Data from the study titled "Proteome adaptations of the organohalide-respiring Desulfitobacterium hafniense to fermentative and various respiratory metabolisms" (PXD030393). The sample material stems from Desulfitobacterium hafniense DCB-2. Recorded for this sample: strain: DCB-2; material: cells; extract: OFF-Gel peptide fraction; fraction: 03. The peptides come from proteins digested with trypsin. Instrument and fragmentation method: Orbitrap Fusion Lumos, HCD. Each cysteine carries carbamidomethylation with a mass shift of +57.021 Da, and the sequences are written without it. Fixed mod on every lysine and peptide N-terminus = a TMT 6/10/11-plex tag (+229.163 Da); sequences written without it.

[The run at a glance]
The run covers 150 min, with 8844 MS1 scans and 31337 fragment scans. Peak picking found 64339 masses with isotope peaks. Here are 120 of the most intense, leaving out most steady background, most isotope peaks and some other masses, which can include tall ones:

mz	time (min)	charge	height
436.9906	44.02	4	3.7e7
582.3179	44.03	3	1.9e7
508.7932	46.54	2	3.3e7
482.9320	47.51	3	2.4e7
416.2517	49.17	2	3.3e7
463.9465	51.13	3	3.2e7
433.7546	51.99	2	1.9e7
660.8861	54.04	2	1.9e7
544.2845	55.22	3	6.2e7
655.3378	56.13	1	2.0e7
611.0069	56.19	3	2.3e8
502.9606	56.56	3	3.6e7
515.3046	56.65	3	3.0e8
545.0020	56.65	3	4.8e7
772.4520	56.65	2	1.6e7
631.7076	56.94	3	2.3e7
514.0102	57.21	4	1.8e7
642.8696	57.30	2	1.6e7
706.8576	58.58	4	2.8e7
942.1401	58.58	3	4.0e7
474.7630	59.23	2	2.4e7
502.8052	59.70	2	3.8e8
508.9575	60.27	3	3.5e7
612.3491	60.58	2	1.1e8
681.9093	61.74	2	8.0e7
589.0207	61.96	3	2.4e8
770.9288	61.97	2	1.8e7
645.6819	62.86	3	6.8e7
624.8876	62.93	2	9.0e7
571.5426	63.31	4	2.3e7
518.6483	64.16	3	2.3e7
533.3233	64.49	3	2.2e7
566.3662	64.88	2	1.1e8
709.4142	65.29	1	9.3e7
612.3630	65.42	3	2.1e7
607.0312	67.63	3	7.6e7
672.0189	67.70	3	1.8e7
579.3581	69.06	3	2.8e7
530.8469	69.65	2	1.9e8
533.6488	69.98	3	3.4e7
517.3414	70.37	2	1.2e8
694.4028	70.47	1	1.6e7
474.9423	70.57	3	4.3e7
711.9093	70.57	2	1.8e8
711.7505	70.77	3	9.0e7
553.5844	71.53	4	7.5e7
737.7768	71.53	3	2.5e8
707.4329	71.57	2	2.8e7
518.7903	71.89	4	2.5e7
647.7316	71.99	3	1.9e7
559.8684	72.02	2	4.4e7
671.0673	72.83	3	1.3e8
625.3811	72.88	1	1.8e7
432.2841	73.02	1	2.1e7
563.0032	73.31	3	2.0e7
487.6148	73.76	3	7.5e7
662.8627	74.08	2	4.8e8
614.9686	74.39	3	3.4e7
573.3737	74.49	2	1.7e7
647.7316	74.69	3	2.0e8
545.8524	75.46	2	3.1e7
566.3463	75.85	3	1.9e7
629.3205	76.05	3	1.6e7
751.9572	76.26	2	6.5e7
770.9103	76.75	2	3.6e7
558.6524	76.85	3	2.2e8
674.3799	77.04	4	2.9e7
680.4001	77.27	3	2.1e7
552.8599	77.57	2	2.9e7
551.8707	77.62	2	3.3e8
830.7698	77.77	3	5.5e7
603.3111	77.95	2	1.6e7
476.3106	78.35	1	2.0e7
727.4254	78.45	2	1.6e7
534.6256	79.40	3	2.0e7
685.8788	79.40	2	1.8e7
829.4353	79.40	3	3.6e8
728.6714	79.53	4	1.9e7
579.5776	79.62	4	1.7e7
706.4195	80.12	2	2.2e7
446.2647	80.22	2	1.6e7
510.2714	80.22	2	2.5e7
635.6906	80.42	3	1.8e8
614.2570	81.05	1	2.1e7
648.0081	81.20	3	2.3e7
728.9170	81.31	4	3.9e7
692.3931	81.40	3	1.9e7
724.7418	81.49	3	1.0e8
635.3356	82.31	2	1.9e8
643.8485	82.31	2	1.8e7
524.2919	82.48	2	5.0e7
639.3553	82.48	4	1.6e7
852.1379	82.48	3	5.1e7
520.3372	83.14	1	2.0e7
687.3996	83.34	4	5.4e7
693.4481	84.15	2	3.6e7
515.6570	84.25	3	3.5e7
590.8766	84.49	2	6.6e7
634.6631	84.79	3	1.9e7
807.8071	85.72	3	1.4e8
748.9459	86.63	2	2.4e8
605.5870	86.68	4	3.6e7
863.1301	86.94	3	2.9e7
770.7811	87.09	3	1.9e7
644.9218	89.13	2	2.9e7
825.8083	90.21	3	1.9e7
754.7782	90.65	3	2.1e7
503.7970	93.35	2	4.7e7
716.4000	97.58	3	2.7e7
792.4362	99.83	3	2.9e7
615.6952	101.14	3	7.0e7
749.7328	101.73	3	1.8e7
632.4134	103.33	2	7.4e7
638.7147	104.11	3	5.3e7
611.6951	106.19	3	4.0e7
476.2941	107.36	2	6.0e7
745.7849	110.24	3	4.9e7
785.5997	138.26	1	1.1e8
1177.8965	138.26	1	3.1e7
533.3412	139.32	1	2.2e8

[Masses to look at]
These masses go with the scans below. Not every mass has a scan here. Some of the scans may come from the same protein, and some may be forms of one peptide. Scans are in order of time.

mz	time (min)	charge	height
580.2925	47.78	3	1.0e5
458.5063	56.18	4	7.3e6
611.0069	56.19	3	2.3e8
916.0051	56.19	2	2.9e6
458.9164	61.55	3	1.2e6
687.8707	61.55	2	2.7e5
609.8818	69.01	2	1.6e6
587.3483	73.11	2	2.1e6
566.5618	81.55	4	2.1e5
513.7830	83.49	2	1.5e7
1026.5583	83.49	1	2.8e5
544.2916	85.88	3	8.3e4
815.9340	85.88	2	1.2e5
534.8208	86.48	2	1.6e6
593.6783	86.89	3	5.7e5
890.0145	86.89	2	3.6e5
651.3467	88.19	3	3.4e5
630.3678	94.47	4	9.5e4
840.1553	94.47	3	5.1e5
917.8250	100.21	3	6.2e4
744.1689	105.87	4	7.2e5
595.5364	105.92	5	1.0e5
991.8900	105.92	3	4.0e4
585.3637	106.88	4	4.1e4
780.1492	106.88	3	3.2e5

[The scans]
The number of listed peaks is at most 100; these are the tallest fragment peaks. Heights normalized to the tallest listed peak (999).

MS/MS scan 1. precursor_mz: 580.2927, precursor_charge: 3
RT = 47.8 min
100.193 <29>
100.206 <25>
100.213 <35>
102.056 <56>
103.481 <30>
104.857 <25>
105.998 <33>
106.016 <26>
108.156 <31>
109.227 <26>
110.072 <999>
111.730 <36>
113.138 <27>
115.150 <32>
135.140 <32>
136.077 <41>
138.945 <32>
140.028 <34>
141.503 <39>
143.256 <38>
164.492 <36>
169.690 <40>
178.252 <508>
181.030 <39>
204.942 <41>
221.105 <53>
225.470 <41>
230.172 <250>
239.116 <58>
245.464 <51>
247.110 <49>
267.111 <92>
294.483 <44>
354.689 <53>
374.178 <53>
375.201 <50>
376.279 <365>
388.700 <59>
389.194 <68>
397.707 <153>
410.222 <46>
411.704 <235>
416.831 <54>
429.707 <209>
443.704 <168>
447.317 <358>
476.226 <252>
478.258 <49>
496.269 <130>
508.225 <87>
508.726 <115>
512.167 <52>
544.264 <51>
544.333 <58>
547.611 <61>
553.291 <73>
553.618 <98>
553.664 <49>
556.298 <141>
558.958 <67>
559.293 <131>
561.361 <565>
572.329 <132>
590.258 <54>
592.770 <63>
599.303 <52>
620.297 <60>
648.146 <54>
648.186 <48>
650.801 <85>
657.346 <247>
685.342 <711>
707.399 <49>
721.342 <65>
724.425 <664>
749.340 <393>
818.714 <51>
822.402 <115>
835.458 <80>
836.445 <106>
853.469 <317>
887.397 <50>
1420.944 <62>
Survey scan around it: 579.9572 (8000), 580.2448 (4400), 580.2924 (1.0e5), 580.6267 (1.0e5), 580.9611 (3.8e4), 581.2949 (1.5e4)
Annotated peaks: 376.279 y1 +K; 447.317 y2 +A; 561.361 y3 +N; 724.425 y4 +Y; 853.469 y5 +E; 620.297 b3 +M(+15.99)EN; 749.340 b4 +E; 443.704 b5++ +H; 508.225 b6++ +E; 544.333 y3-NH3; 707.399 y4-NH3; 835.458 y5-H2O; 836.445 y5-NH3; 556.298 b3-CH4SO; 685.342 b4-CH4SO; 822.402 b5-CH4SO; 478.258 a2; 721.342 a4; 558.958 p-CH4SO+++; 239.116 int(EH-CO); 267.111 int(EH); 102.056 immonium E; 110.072 immonium H; 136.077 immonium Y; 230.172 whole tag; 559.293 p-CH4SO+++ isotope
Possible identities:
1. M(+15.99)ENEHEYNAK (confidence 99%)
Source protein: Transcriptional regulator, ArsR family (Dhaf_1191, B8G134)

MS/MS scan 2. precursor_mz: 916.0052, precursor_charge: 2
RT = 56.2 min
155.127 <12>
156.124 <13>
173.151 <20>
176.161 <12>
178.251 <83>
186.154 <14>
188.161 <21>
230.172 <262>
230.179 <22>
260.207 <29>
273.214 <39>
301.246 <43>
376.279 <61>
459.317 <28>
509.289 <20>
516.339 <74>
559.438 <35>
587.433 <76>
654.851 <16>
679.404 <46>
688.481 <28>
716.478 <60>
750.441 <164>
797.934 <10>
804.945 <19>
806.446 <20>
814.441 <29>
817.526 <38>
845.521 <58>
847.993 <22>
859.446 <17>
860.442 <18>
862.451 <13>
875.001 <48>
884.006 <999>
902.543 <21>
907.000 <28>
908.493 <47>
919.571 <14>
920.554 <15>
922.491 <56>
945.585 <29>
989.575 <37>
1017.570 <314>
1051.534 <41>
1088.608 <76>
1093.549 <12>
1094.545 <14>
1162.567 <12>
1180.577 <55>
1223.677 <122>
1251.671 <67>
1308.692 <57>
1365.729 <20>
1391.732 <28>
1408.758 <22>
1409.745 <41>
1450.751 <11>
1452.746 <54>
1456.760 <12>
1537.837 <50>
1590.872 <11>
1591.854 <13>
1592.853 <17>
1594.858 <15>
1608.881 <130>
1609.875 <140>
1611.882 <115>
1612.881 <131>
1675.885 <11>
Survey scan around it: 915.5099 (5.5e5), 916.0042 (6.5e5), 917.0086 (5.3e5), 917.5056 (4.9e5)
Annotated peaks: 376.279 y1 +K; 814.441 y5; 587.433 b1 +K; 716.478 b2 +E; 845.521 b3 +E; 902.543 b4 +G; 1017.570 b5 +D; 509.289 b5++; 1088.608 b6 +A; 1251.671 b7 +Y; 1308.692 b8 +G; 654.851 b8++; 459.317 y2-CH4SO; 516.339 y3-CH4SO; 679.404 y4-CH4SO; 750.441 y5-CH4SO; 922.491 y7-CH4SO; 1051.534 y8-CH4SO; 1180.577 y9-CH4SO; 1391.732 b9-CH4SO; 559.438 a1; 688.481 a2; 817.526 a3; 989.575 a5; 1223.677 a7; 884.006 p-CH4SO++; 907.000 p-H2O++; 230.172 whole tag
Possible identities:
1. KEEGDAYGM(+15.99)K (confidence 99%)
Source protein: Peptidoglycan-binding LysM (Dhaf_2242, B8FSR2)

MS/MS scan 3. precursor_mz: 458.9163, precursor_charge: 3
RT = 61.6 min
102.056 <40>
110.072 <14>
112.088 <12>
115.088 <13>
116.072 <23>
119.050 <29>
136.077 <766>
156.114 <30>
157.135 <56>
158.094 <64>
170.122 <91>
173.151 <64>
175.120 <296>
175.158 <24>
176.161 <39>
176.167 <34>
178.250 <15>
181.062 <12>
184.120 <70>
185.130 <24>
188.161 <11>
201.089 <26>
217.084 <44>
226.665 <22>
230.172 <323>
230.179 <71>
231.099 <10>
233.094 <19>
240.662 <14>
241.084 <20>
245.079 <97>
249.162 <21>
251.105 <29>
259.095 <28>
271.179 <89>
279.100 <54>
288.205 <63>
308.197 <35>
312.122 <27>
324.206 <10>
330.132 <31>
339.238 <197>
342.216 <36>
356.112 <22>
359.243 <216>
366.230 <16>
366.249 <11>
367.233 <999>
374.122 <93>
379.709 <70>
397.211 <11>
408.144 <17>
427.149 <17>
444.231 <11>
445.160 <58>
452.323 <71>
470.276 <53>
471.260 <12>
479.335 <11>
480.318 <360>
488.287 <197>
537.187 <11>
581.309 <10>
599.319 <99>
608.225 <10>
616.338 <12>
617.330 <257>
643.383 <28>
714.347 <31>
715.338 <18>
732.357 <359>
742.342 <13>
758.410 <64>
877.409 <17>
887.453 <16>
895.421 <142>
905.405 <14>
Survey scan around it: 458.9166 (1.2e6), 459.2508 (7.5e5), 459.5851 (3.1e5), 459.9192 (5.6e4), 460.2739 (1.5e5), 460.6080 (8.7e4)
Annotated peaks: 175.120 y1 +R; 288.205 y2 +I; 359.243 y3 +A; 488.287 y4 +E; 617.330 y5 +E; 732.357 y6 +D; 895.421 y7 +Y; 367.233 b1 +H; 184.120 b1++; 480.318 b2 +I; 240.662 b2++; 643.383 b3 +Y; 758.410 b4 +D; 379.709 b4++; 887.453 b5 +E; 444.231 b5++; 158.094 y1-NH3; 271.179 y2-NH3; 342.216 y3-NH3; 470.276 y4-H2O; 471.260 y4-NH3; 599.319 y5-H2O; 714.347 y6-H2O; 715.338 y6-NH3; 877.409 y7-H2O; 339.238 a1; 452.323 a2; 157.135 int(AI-CO); 185.130 int(AI); 201.089 int(EA); 217.084 int(DE-CO); 231.099 int(EE-CO); 241.084 int(EE-H2O); 245.079 int(DE); 251.105 int(YD-CO); 259.095 int(EE); 279.100 int(YD); 312.122 int(EEA-H2O); 330.132 int(EEA); 356.112 int(DEE-H2O); 374.122 int(DEE); 408.144 int(YDE); 445.160 int(DEEA); 537.187 int(YDEE); 102.056 immonium E; 110.072 immonium H; 112.088 immonium R-NH3; 136.077 immonium Y; 230.172 whole tag
Possible identities:
1. HIYDEEAIR (confidence 99%)
Source protein: Diaminopimelate decarboxylase (lysA, B8G0D4)

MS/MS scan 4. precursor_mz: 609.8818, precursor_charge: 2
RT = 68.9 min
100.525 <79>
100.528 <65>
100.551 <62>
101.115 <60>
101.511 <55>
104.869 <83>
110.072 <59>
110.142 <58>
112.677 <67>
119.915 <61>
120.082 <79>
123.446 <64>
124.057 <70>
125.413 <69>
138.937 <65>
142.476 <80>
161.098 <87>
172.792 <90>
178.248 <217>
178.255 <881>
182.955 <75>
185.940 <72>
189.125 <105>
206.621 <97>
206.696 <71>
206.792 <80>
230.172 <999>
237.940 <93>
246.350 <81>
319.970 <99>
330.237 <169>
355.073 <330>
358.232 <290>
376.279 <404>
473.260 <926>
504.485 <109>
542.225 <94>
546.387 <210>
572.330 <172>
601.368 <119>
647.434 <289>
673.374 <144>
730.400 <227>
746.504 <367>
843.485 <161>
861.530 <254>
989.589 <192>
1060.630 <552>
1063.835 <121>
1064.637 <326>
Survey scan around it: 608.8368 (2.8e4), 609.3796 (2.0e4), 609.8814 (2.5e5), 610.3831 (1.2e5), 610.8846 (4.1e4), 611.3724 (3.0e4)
Annotated peaks: 376.279 y1 +K; 546.387 y3 +GL; 647.434 y4 +T; 746.504 y5 +V; 861.530 y6 +D; 358.232 b1 +Q; 473.260 b2 +D; 572.330 b3 +V; 673.374 b4 +T; 730.400 b5 +G; 843.485 b6 +L; 330.237 a1; 601.368 p-NH3++; 230.172 whole tag
Possible identities:
1. QDVTGLK (confidence 50%)
2. QDVTGIK (confidence 50%)
Source protein: Uncharacterized protein (Dhaf_1484, B8FP11)

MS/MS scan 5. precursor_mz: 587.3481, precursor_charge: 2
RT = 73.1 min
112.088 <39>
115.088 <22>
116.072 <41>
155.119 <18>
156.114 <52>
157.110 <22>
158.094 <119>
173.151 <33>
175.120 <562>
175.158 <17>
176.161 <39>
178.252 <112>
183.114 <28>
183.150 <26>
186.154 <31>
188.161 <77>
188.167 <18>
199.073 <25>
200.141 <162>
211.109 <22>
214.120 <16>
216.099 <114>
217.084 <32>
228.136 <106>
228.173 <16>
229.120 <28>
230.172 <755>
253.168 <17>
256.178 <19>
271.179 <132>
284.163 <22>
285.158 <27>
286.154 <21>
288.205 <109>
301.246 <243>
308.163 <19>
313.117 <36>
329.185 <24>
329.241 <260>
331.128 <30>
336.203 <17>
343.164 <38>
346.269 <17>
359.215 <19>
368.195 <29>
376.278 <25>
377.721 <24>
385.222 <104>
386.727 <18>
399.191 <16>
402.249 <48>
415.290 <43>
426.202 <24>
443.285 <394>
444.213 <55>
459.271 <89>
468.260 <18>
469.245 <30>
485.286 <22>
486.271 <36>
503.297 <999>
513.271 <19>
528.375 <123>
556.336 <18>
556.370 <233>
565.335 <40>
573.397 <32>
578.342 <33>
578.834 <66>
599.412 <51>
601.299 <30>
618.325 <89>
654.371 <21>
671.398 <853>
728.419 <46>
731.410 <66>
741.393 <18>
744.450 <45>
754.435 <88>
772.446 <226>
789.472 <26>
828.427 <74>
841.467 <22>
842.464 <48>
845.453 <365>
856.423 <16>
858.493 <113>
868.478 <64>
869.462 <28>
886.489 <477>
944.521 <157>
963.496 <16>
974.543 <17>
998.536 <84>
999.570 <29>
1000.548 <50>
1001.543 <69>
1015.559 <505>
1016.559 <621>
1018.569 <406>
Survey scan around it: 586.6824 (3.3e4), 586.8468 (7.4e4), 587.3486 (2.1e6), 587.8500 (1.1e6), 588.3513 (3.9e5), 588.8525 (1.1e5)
Annotated peaks: 175.120 y1 +R; 288.205 y2 +I; 402.249 y3 +N; 503.297 y4 +T; 618.325 y5 +D; 731.410 y6 +I; 845.453 y7 +N; 329.241 b1 +V; 443.285 b2 +N; 556.370 b3 +I; 671.398 b4 +D; 772.446 b5 +T; 886.489 b6 +N; 999.570 b7 +I; 157.110 y1-H2O; 158.094 y1-NH3; 271.179 y2-NH3; 385.222 y3-NH3; 485.286 y4-H2O; 486.271 y4-NH3; 601.299 y5-NH3; 828.427 y7-NH3; 654.371 b4-NH3; 754.435 b5-H2O; 868.478 b6-H2O; 869.462 b6-NH3; 301.246 a1; 415.290 a2; 528.375 a3; 744.450 a5; 858.493 a6; 578.342 p-H2O++; 578.834 p-NH3++; 199.073 int(DT-H2O); 200.141 int(NI-CO); 216.099 int(TN); 217.084 int(DT); 228.136 int(NI); 229.120 int(ID); 313.117 int(DTN-H2O); 329.185 int(TNI); 331.128 int(DTN); 343.164 int(NID); 444.213 int(NIDT); 112.088 immonium R-NH3; 230.172 whole tag
Possible identities:
1. VNIDTNIR (confidence 99%)
Source protein: Fructose-1,6-bisphosphate aldolase, class II (Dhaf_4839, B8FZ82)

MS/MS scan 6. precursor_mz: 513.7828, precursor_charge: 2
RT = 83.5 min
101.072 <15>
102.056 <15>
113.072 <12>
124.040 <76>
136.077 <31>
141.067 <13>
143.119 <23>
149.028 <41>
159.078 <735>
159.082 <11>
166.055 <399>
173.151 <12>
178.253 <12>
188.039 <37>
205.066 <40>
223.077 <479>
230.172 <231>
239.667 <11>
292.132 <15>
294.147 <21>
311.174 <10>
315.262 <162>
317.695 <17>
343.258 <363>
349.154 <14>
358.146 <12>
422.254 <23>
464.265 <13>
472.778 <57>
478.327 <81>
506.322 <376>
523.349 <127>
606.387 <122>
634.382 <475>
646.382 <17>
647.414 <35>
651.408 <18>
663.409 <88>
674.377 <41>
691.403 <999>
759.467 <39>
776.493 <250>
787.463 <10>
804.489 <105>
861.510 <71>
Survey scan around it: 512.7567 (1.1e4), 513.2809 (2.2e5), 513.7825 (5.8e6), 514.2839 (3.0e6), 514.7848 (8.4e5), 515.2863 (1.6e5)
Annotated peaks: 166.055 y1 +M(+15.99); 223.077 y2 +G; 343.258 b1 +L; 506.322 b2 +Y; 634.382 b3 +Q; 691.403 b4 +G; 804.489 b5 +I; 861.510 b6 +G; 102.056 y1-CH4SO; 159.078 y2-CH4SO; 205.066 y2-H2O; 674.377 b4-NH3; 787.463 b5-NH3; 315.262 a1; 478.327 a2; 606.387 a3; 663.409 a4; 776.493 a5; 292.132 int(YQ); 349.154 int(YQG); 101.072 immonium Q; 136.077 immonium Y; 230.172 whole tag
Possible identities:
1. LYQGIGM(+15.99) (confidence 99%)
Source protein: Peptidoglycan-binding LysM (Dhaf_2242, B8FSR2)

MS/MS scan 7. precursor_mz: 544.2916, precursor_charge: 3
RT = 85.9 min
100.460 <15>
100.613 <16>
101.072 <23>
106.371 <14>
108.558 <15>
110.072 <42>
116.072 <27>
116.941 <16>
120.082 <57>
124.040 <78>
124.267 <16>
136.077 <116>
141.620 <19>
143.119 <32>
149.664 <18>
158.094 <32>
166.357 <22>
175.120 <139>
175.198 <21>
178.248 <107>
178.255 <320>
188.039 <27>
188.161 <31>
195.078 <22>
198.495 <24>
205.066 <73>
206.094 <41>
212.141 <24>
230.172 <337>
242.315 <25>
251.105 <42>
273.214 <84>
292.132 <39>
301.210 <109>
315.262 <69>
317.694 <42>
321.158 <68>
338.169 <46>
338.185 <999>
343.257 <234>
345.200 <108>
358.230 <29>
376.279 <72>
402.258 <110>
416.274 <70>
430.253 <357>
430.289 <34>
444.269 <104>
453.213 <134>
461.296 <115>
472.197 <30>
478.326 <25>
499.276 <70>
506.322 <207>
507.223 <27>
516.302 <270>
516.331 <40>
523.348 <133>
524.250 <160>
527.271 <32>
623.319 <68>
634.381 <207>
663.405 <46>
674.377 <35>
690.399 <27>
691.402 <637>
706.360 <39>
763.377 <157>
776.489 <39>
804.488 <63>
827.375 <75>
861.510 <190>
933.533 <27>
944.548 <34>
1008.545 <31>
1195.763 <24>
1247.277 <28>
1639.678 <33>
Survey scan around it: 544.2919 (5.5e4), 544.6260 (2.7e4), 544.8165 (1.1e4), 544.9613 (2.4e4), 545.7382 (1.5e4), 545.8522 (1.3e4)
Compared with scan 6, this peptide measures about 604.30 Da heavier. Recurring here: scan 6's b1, b2, b3, b4, b5 and b6. Shifted by that mass: that scan's y2 to 827.375 (y7 here).
Annotated peaks: 175.120 y1 +R; 338.185 y2 +Y; 453.213 y3 +N(+0.98); 524.250 y4 +A; 623.319 y5 +V; 827.375 y7 +GM(+15.99); 343.257 b1 +L; 506.322 b2 +Y; 634.381 b3 +Q; 691.402 b4 +G; 804.488 b5 +I; 861.510 b6 +G; 1008.545 b7 +M(+15.99); 158.094 y1-NH3; 321.158 y2-NH3; 507.223 y4-NH3; 706.360 y6-CH4SO; 763.377 y7-CH4SO; 674.377 b4-NH3; 944.548 b7-CH4SO; 315.262 a1; 478.326 a2; 663.405 a4; 776.489 a5; 205.066 int(GM(+15.99)); 292.132 int(YQ); 101.072 immonium Q; 136.077 immonium Y; 230.172 whole tag
Possible identities:
1. LYQGIGM(+15.99)VAN(+0.98)YR (confidence 99%)
Source protein: Peptidoglycan-binding LysM (Dhaf_2242, B8FSR2)

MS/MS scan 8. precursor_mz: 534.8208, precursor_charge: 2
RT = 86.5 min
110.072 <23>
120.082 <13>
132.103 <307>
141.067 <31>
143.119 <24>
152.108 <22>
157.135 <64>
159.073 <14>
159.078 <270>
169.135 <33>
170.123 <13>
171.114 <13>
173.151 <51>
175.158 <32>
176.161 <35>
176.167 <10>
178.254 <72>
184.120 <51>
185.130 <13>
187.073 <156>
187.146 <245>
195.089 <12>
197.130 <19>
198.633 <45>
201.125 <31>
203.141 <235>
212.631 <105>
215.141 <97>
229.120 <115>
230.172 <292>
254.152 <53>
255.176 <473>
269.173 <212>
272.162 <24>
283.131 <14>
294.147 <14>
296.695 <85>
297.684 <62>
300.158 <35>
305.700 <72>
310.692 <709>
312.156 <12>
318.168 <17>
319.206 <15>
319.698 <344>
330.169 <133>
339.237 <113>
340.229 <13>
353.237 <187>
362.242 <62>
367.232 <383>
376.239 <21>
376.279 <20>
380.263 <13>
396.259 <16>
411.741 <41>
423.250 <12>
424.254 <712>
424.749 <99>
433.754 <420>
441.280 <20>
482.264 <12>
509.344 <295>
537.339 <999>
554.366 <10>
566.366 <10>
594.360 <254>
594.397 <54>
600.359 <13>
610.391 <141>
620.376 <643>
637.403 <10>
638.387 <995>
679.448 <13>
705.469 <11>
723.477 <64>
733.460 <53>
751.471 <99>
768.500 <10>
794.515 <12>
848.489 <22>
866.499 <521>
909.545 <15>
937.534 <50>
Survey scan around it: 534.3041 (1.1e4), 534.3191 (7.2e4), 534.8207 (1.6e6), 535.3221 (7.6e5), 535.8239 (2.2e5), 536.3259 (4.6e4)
Annotated peaks: 132.103 y1 +L; 203.141 y2 +A; 318.168 y3 +D; 367.232 b1 +H; 424.254 b2 +G; 537.339 b3 +L; 638.387 b4 +T; 319.698 b4++; 751.471 b5 +I; 376.239 b5++; 866.499 b6 +D; 433.754 b6++; 937.534 b7 +A; 185.130 y2-H2O; 300.158 y3-H2O; 620.376 b4-H2O; 310.692 b4-H2O++; 733.460 b5-H2O; 848.489 b6-H2O; 424.749 b6-H2O++; 339.237 a1; 396.259 a2; 509.344 a3; 610.391 a4; 723.477 a5; 909.545 a7; 143.119 int(GL-CO); 159.078 int(DA-CO); 171.114 int(GL); 187.073 int(DA); 187.146 int(LT-CO); 197.130 int(LT-H2O); 201.125 int(ID-CO); 215.141 int(LT); 229.120 int(ID); 254.152 int(GLT-H2O); 272.162 int(GLT); 312.156 int(TID-H2O); 330.169 int(TID); 110.072 immonium H; 230.172 whole tag
Possible identities:
1. HGLTIDAL (confidence 99%)
Source protein: Peptidoglycan-binding LysM (Dhaf_2242, B8FSR2)

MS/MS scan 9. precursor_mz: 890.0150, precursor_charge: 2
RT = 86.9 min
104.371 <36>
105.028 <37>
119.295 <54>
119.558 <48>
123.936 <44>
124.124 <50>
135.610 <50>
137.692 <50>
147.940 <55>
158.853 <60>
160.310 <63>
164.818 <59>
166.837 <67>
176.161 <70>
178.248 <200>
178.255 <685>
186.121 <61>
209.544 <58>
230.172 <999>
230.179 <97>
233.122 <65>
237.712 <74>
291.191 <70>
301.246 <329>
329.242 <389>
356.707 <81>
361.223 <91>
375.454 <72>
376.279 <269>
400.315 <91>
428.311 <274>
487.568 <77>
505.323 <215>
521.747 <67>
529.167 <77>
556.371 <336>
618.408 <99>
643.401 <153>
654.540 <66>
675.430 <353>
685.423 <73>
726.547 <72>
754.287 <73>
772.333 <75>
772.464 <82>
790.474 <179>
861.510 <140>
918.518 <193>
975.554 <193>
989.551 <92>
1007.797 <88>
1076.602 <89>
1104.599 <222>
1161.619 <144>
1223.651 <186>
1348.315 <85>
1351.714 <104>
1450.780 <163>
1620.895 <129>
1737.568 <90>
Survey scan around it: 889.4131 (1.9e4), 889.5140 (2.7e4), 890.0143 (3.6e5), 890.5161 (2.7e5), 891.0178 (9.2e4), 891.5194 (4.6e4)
Annotated peaks: 376.279 y1 +K; 505.323 y2 +E; 618.408 y3 +I; 675.430 y4 +G; 918.518 y6 +NE; 989.551 y7 +A; 1223.651 y9 +SF; 1351.714 y10 +Q; 1450.780 y11 +V; 329.242 b1 +V; 428.311 b2 +V; 556.371 b3 +Q; 643.401 b4 +S; 790.474 b5 +F; 861.510 b6 +A; 975.554 b7 +N; 1104.599 b8 +E; 1161.619 b9 +G; 772.464 b5-H2O; 301.246 a1; 400.315 a2; 1076.602 a8; 230.172 whole tag
Possible identities:
1. VVQSFANEGIEK (confidence 99%)
Source protein: ABC transporter related (Dhaf_2528, B8FUE1)

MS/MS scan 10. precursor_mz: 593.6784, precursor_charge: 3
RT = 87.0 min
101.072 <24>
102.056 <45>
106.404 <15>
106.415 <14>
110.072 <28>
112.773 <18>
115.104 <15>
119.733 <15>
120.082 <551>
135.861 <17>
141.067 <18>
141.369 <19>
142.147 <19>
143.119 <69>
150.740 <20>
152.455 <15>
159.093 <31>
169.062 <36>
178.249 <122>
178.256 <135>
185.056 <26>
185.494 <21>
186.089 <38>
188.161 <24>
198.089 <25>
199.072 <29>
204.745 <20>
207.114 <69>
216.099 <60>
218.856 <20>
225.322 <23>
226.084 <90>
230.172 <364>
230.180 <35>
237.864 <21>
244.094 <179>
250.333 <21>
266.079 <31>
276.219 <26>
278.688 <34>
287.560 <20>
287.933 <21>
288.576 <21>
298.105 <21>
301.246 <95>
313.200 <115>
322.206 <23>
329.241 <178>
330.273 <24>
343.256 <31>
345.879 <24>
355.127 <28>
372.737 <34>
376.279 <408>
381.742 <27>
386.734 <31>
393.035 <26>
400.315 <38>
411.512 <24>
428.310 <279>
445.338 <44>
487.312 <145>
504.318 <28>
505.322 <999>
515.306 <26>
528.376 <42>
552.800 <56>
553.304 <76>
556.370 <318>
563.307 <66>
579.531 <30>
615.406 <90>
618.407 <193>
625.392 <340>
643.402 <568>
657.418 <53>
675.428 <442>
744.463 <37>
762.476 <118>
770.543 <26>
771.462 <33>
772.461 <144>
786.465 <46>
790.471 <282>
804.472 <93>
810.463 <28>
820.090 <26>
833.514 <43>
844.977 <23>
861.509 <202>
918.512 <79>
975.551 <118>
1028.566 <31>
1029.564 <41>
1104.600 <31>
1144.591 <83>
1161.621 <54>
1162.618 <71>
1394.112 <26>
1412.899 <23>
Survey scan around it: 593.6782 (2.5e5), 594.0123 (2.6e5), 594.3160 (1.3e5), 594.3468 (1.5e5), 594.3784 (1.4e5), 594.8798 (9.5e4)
Same neutral mass as scan 9, in a different charge state and at about the same time. The peaks in common include scan 9's b7, b8, b9, y1, y2, y3, y4 and y6.
Annotated peaks: 376.279 y1 +K; 505.322 y2 +E; 618.407 y3 +I; 675.428 y4 +G; 804.472 y5 +E; 918.512 y6 +N; 329.241 b1 +V; 428.310 b2 +V; 556.370 b3 +Q; 643.402 b4 +S; 790.471 b5 +F; 861.509 b6 +A; 975.551 b7 +N; 1104.600 b8 +E; 1161.621 b9 +G; 487.312 y2-H2O; 657.418 y4-H2O; 786.465 y5-H2O; 625.392 b4-H2O; 772.461 b5-H2O; 1144.591 b9-NH3; 301.246 a1; 400.315 a2; 528.376 a3; 615.406 a4; 762.476 a5; 833.514 a6; 186.089 int(AN); 198.089 int(QS-H2O); 216.099 int(QS); 226.084 int(NE-H2O); 244.094 int(NE); 101.072 immonium Q; 102.056 immonium E; 120.082 immonium F; 230.172 whole tag; 1162.618 b9 isotope
Possible identities:
1. VVQSFANEGIEK (confidence 99%)
Source protein: ABC transporter related (Dhaf_2528, B8FUE1)

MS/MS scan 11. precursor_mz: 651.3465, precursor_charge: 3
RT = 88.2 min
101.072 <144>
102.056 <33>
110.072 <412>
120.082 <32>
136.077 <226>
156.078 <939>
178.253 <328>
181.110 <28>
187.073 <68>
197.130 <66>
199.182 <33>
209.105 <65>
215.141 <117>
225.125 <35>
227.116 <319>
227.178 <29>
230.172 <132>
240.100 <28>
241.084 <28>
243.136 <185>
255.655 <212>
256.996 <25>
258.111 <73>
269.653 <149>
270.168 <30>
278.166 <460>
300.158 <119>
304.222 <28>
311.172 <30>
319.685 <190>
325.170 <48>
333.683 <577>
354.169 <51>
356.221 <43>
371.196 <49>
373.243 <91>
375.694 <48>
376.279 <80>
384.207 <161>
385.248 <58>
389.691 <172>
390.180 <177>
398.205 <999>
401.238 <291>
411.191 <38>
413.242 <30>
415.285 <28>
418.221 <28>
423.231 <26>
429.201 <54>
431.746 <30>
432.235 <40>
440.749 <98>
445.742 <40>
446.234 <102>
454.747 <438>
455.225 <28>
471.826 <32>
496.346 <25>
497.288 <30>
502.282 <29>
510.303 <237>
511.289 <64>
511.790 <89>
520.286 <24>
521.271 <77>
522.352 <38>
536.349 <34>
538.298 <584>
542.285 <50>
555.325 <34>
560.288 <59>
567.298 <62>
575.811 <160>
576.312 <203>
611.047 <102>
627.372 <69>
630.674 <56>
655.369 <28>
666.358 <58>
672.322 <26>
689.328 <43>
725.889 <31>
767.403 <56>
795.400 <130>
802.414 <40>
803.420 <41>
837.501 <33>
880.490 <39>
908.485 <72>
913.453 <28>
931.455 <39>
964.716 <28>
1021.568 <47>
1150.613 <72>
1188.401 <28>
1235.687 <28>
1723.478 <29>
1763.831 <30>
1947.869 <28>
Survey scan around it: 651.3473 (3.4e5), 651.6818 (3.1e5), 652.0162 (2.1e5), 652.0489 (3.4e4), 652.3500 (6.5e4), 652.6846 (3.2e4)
Annotated peaks: 156.078 y1 +H; 227.116 y2 +A; 390.180 y3 +Y; 560.288 y5 +GI; 689.328 y6 +E; 802.414 y7 +I; 931.455 y8 +E; 401.238 b2 +GN; 538.298 b3 +H; 269.653 b3++; 666.358 b4 +Q; 333.683 b4++; 795.400 b5 +E; 398.205 b5++; 908.485 b6 +L; 454.747 b6++; 1021.568 b7 +L; 511.289 b7++; 1150.613 b8 +E; 575.811 b8++; 209.105 y2-H2O; 913.453 y8-H2O; 384.207 b2-NH3; 520.286 b3-H2O; 521.271 b3-NH3; 325.170 b4-NH3++; 389.691 b5-NH3++; 445.742 b6-H2O++; 446.234 b6-NH3++; 502.282 b7-H2O++; 567.298 b8-NH3++; 373.243 a2; 510.303 a3; 767.403 a5; 880.490 a6; 187.073 int(EG); 199.182 int(LL-CO); 215.141 int(EL-CO); 225.125 int(EL-H2O); 227.178 int(LL); 240.100 int(QE-H2O); 243.136 int(EL); 258.111 int(QE); 300.158 int(IEG); 356.221 int(ELL); 371.196 int(QEL); 413.242 int(IEGI); 429.201 int(EIEG); 101.072 immonium Q; 102.056 immonium E; 110.072 immonium H; 136.077 immonium Y; 230.172 whole tag; 576.312 b8++ isotope; 803.420 y7 isotope
Possible identities:
1. GNHQELLEIEGIYAH (confidence 99%)
Source protein: ABC transporter related (Dhaf_2528, B8FUE1)

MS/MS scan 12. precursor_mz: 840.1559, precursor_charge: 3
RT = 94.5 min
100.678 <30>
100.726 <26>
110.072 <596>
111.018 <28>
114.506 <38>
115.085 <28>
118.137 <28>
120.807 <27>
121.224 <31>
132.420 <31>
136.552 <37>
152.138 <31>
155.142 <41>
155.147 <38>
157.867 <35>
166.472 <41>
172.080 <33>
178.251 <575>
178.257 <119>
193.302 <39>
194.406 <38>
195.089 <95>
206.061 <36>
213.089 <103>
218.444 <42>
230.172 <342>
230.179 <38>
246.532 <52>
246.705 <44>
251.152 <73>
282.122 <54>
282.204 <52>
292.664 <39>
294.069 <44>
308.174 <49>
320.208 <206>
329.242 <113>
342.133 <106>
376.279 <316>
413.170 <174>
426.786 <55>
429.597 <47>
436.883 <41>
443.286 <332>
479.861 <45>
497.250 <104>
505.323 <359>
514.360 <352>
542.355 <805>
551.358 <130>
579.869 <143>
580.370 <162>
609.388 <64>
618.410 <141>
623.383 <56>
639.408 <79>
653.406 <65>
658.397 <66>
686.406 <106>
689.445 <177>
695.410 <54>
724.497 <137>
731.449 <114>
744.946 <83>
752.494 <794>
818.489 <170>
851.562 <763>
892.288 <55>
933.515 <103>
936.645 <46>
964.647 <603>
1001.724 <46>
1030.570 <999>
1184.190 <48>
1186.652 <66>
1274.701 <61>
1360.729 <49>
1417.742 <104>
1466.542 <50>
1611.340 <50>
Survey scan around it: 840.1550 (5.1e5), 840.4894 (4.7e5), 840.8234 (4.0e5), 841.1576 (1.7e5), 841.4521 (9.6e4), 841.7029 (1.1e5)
Annotated peaks: 376.279 y1 +K; 505.323 y2 +Q(+0.98); 618.410 y3 +I; 689.445 y4 +A; 818.489 y5 +E; 933.515 y6 +D; 1030.570 y7 +P; 1186.652 y9 +GV; 1360.729 y11 +SS; 1417.742 y12 +G; 329.242 b1 +V; 443.286 b2 +N; 542.355 b3 +V; 639.408 b4 +P; 752.494 b5 +I; 851.562 b6 +V; 964.647 b7 +L; 551.358 b8++ +H; 579.869 b9++ +G; 623.383 b10++ +S; 695.410 b12++ +SG; 744.946 b13++ +V; 686.406 b12-H2O++; 514.360 a3; 724.497 a5; 195.089 int(HG); 213.089 int(PD); 251.152 int(LH); 282.122 int(HGS); 308.174 int(LHG); 342.133 int(PDE); 413.170 int(PDEA); 110.072 immonium H; 230.172 whole tag; 580.370 b9++ isotope
Possible identities:
1. VNVPIVLHGSSGVPDEAIQ(+0.98)K (confidence 99%)
Source protein: Fructose-1,6-bisphosphate aldolase, class II (Dhaf_4839, B8FZ82)

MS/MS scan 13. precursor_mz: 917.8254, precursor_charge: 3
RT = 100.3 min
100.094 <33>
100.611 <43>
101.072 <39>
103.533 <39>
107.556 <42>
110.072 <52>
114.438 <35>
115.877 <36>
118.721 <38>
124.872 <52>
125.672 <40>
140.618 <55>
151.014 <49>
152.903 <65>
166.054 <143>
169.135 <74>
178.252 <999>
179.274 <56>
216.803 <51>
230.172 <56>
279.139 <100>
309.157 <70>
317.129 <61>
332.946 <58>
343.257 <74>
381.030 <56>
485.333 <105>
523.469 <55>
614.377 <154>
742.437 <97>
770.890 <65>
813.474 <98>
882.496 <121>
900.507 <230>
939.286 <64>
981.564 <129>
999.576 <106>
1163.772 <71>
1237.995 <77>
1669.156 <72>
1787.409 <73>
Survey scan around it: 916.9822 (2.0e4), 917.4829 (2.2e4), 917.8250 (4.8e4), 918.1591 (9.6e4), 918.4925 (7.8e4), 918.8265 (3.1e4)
Annotated peaks: 166.054 y1 +M(+15.99); 279.139 y2 +I; 343.257 b1 +L; 485.333 b3 +AA; 614.377 b4 +E; 742.437 b5 +Q; 813.474 b6 +A; 900.507 b7 +S; 999.576 b8 +V; 882.496 b7-H2O; 981.564 b8-H2O; 101.072 immonium Q; 110.072 immonium H; 230.172 whole tag
Possible identities:
1. LAAEQASVPVALHLDHGTSFAQIM(+15.99) (confidence 90%)
Source protein: Fructose-1,6-bisphosphate aldolase, class II (Dhaf_4839, B8FZ82)

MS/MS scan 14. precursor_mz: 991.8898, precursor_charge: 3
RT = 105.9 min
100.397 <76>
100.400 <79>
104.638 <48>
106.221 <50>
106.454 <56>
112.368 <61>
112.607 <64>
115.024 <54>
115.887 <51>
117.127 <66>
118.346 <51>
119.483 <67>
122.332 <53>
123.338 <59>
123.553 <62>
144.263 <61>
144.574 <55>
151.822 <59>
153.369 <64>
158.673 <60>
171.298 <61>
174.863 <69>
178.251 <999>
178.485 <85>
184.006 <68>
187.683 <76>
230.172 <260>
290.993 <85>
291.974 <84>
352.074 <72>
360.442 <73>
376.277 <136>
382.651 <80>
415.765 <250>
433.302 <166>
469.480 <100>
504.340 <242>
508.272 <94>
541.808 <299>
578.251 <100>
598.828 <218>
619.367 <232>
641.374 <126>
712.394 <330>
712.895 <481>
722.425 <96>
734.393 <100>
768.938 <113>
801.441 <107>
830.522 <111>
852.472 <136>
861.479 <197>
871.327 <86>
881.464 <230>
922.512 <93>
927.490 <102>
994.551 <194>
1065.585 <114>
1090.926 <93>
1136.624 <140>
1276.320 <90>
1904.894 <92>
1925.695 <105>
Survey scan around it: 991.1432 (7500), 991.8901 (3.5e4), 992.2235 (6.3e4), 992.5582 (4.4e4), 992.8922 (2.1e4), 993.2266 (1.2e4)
Annotated peaks: 376.277 y1 +K; 433.302 y2 +G; 504.340 y3 +A; 619.367 y4 +D; 734.393 y5 +D; 881.464 y6 +F; 994.551 y7 +L; 1065.585 y8 +A; 1136.624 y9 +A; 830.522 b3 +QKD; 415.765 b3++; 541.808 b5++ +HD; 598.828 b6++ +N; 712.394 b8++ +LN; 768.938 b9++ +I; 861.479 b11-NH3++; 230.172 whole tag; 712.895 b8++ isotope
Possible identities:
1. QKDHDNLNITTVAALFDDAGK (confidence 99%)
Source protein: Peptidoglycan-binding LysM (Dhaf_2242, B8FSR2)

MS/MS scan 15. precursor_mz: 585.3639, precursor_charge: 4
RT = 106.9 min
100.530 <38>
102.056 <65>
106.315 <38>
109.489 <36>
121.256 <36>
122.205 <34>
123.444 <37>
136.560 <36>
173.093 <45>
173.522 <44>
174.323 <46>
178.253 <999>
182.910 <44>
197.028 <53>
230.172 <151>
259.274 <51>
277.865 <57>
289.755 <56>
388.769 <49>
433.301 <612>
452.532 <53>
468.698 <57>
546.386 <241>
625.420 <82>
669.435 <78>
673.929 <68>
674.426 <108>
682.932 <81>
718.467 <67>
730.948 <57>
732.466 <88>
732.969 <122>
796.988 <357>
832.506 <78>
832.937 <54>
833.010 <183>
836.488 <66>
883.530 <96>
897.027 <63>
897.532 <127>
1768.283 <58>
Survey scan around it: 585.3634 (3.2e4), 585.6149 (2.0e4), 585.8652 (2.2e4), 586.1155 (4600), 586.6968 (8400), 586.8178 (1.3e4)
Annotated peaks: 433.301 y2 +GK; 546.386 y3 +L; 682.932 b11++; 732.466 b12++ +V; 796.988 b13++ +E; 832.506 b14++ +A; 897.027 b15++ +E; 673.929 b11-H2O++; 102.056 immonium E; 230.172 whole tag; 674.426 b11-H2O++ isotope; 732.969 b12++ isotope; 897.532 b15++ isotope
Possible identities:
1. VIEAVRPLGISVEAELGK (confidence 90%)
Source protein: Fructose-1,6-bisphosphate aldolase, class II (Dhaf_4839, B8FZ82)

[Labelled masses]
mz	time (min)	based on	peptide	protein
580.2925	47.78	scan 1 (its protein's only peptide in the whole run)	M(+15.99)ENEHEYNAK	Transcriptional regulator, ArsR family (B8G134) (rests on one peptide)
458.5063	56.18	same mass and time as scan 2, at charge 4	KEEGDAYGM(+15.99)K	Peptidoglycan-binding LysM (B8FSR2)
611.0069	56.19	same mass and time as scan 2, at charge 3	KEEGDAYGM(+15.99)K	Peptidoglycan-binding LysM (B8FSR2)
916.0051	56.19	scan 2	KEEGDAYGM(+15.99)K	Peptidoglycan-binding LysM (B8FSR2)
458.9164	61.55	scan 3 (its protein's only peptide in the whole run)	HIYDEEAIR	lysA (rests on one peptide)
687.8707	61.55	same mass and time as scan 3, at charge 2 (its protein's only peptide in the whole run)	HIYDEEAIR	lysA (rests on one peptide)
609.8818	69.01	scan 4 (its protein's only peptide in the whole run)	QDVTGLK (I or L uncertain)	Uncharacterized protein (B8FP11) (rests on one peptide)
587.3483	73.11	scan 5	VNIDTNIR	Fructose-1,6-bisphosphate aldolase, class II (B8FZ82)
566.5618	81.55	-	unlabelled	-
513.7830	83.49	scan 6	LYQGIGM(+15.99)	Peptidoglycan-binding LysM (B8FSR2)
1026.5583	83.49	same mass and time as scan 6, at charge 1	LYQGIGM(+15.99)	Peptidoglycan-binding LysM (B8FSR2)
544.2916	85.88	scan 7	LYQGIGM(+15.99)VAN(+0.98)YR	Peptidoglycan-binding LysM (B8FSR2)
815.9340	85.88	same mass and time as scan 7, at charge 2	LYQGIGM(+15.99)VAN(+0.98)YR	Peptidoglycan-binding LysM (B8FSR2)
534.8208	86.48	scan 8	HGLTIDAL	Peptidoglycan-binding LysM (B8FSR2)
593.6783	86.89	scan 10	VVQSFANEGIEK	ABC transporter related (B8FUE1)
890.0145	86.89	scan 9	VVQSFANEGIEK	ABC transporter related (B8FUE1)
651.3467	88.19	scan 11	GNHQELLEIEGIYAH	ABC transporter related (B8FUE1)
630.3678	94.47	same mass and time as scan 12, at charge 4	VNVPIVLHGSSGVPDEAIQ(+0.98)K	Fructose-1,6-bisphosphate aldolase, class II (B8FZ82)
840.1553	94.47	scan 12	VNVPIVLHGSSGVPDEAIQ(+0.98)K	Fructose-1,6-bisphosphate aldolase, class II (B8FZ82)
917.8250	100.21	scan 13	LAAEQASVPVALHLDHGTSFAQIM(+15.99)	Fructose-1,6-bisphosphate aldolase, class II (B8FZ82)
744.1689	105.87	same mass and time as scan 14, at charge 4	QKDHDNLNITTVAALFDDAGK	Peptidoglycan-binding LysM (B8FSR2)
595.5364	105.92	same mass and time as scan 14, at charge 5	QKDHDNLNITTVAALFDDAGK	Peptidoglycan-binding LysM (B8FSR2)
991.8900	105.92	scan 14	QKDHDNLNITTVAALFDDAGK	Peptidoglycan-binding LysM (B8FSR2)
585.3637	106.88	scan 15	VIEAVRPLGISVEAELGK	Fructose-1,6-bisphosphate aldolase, class II (B8FZ82)
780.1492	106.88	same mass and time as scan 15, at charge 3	VIEAVRPLGISVEAELGK	Fructose-1,6-bisphosphate aldolase, class II (B8FZ82)

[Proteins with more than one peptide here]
- Scans 2, 6, 7, 8 and 14: 5 peptides of Peptidoglycan-binding LysM (Dhaf_2242, B8FSR2). These scans cover residues 85-92, 141-152, 158-178 and 222-231 of its 334 residues.
- Scans 5, 12, 13 and 15: 4 peptides of Fructose-1,6-bisphosphate aldolase, class II (Dhaf_4839, B8FZ82). These scans cover residues 68-91, 120-137, 201-220 and 229-236 of its 284 residues.
- Scans 9, 10 and 11: 2 peptides of ABC transporter related (Dhaf_2528, B8FUE1). These scans cover residues 210-221 and 555-569 of its 580 residues.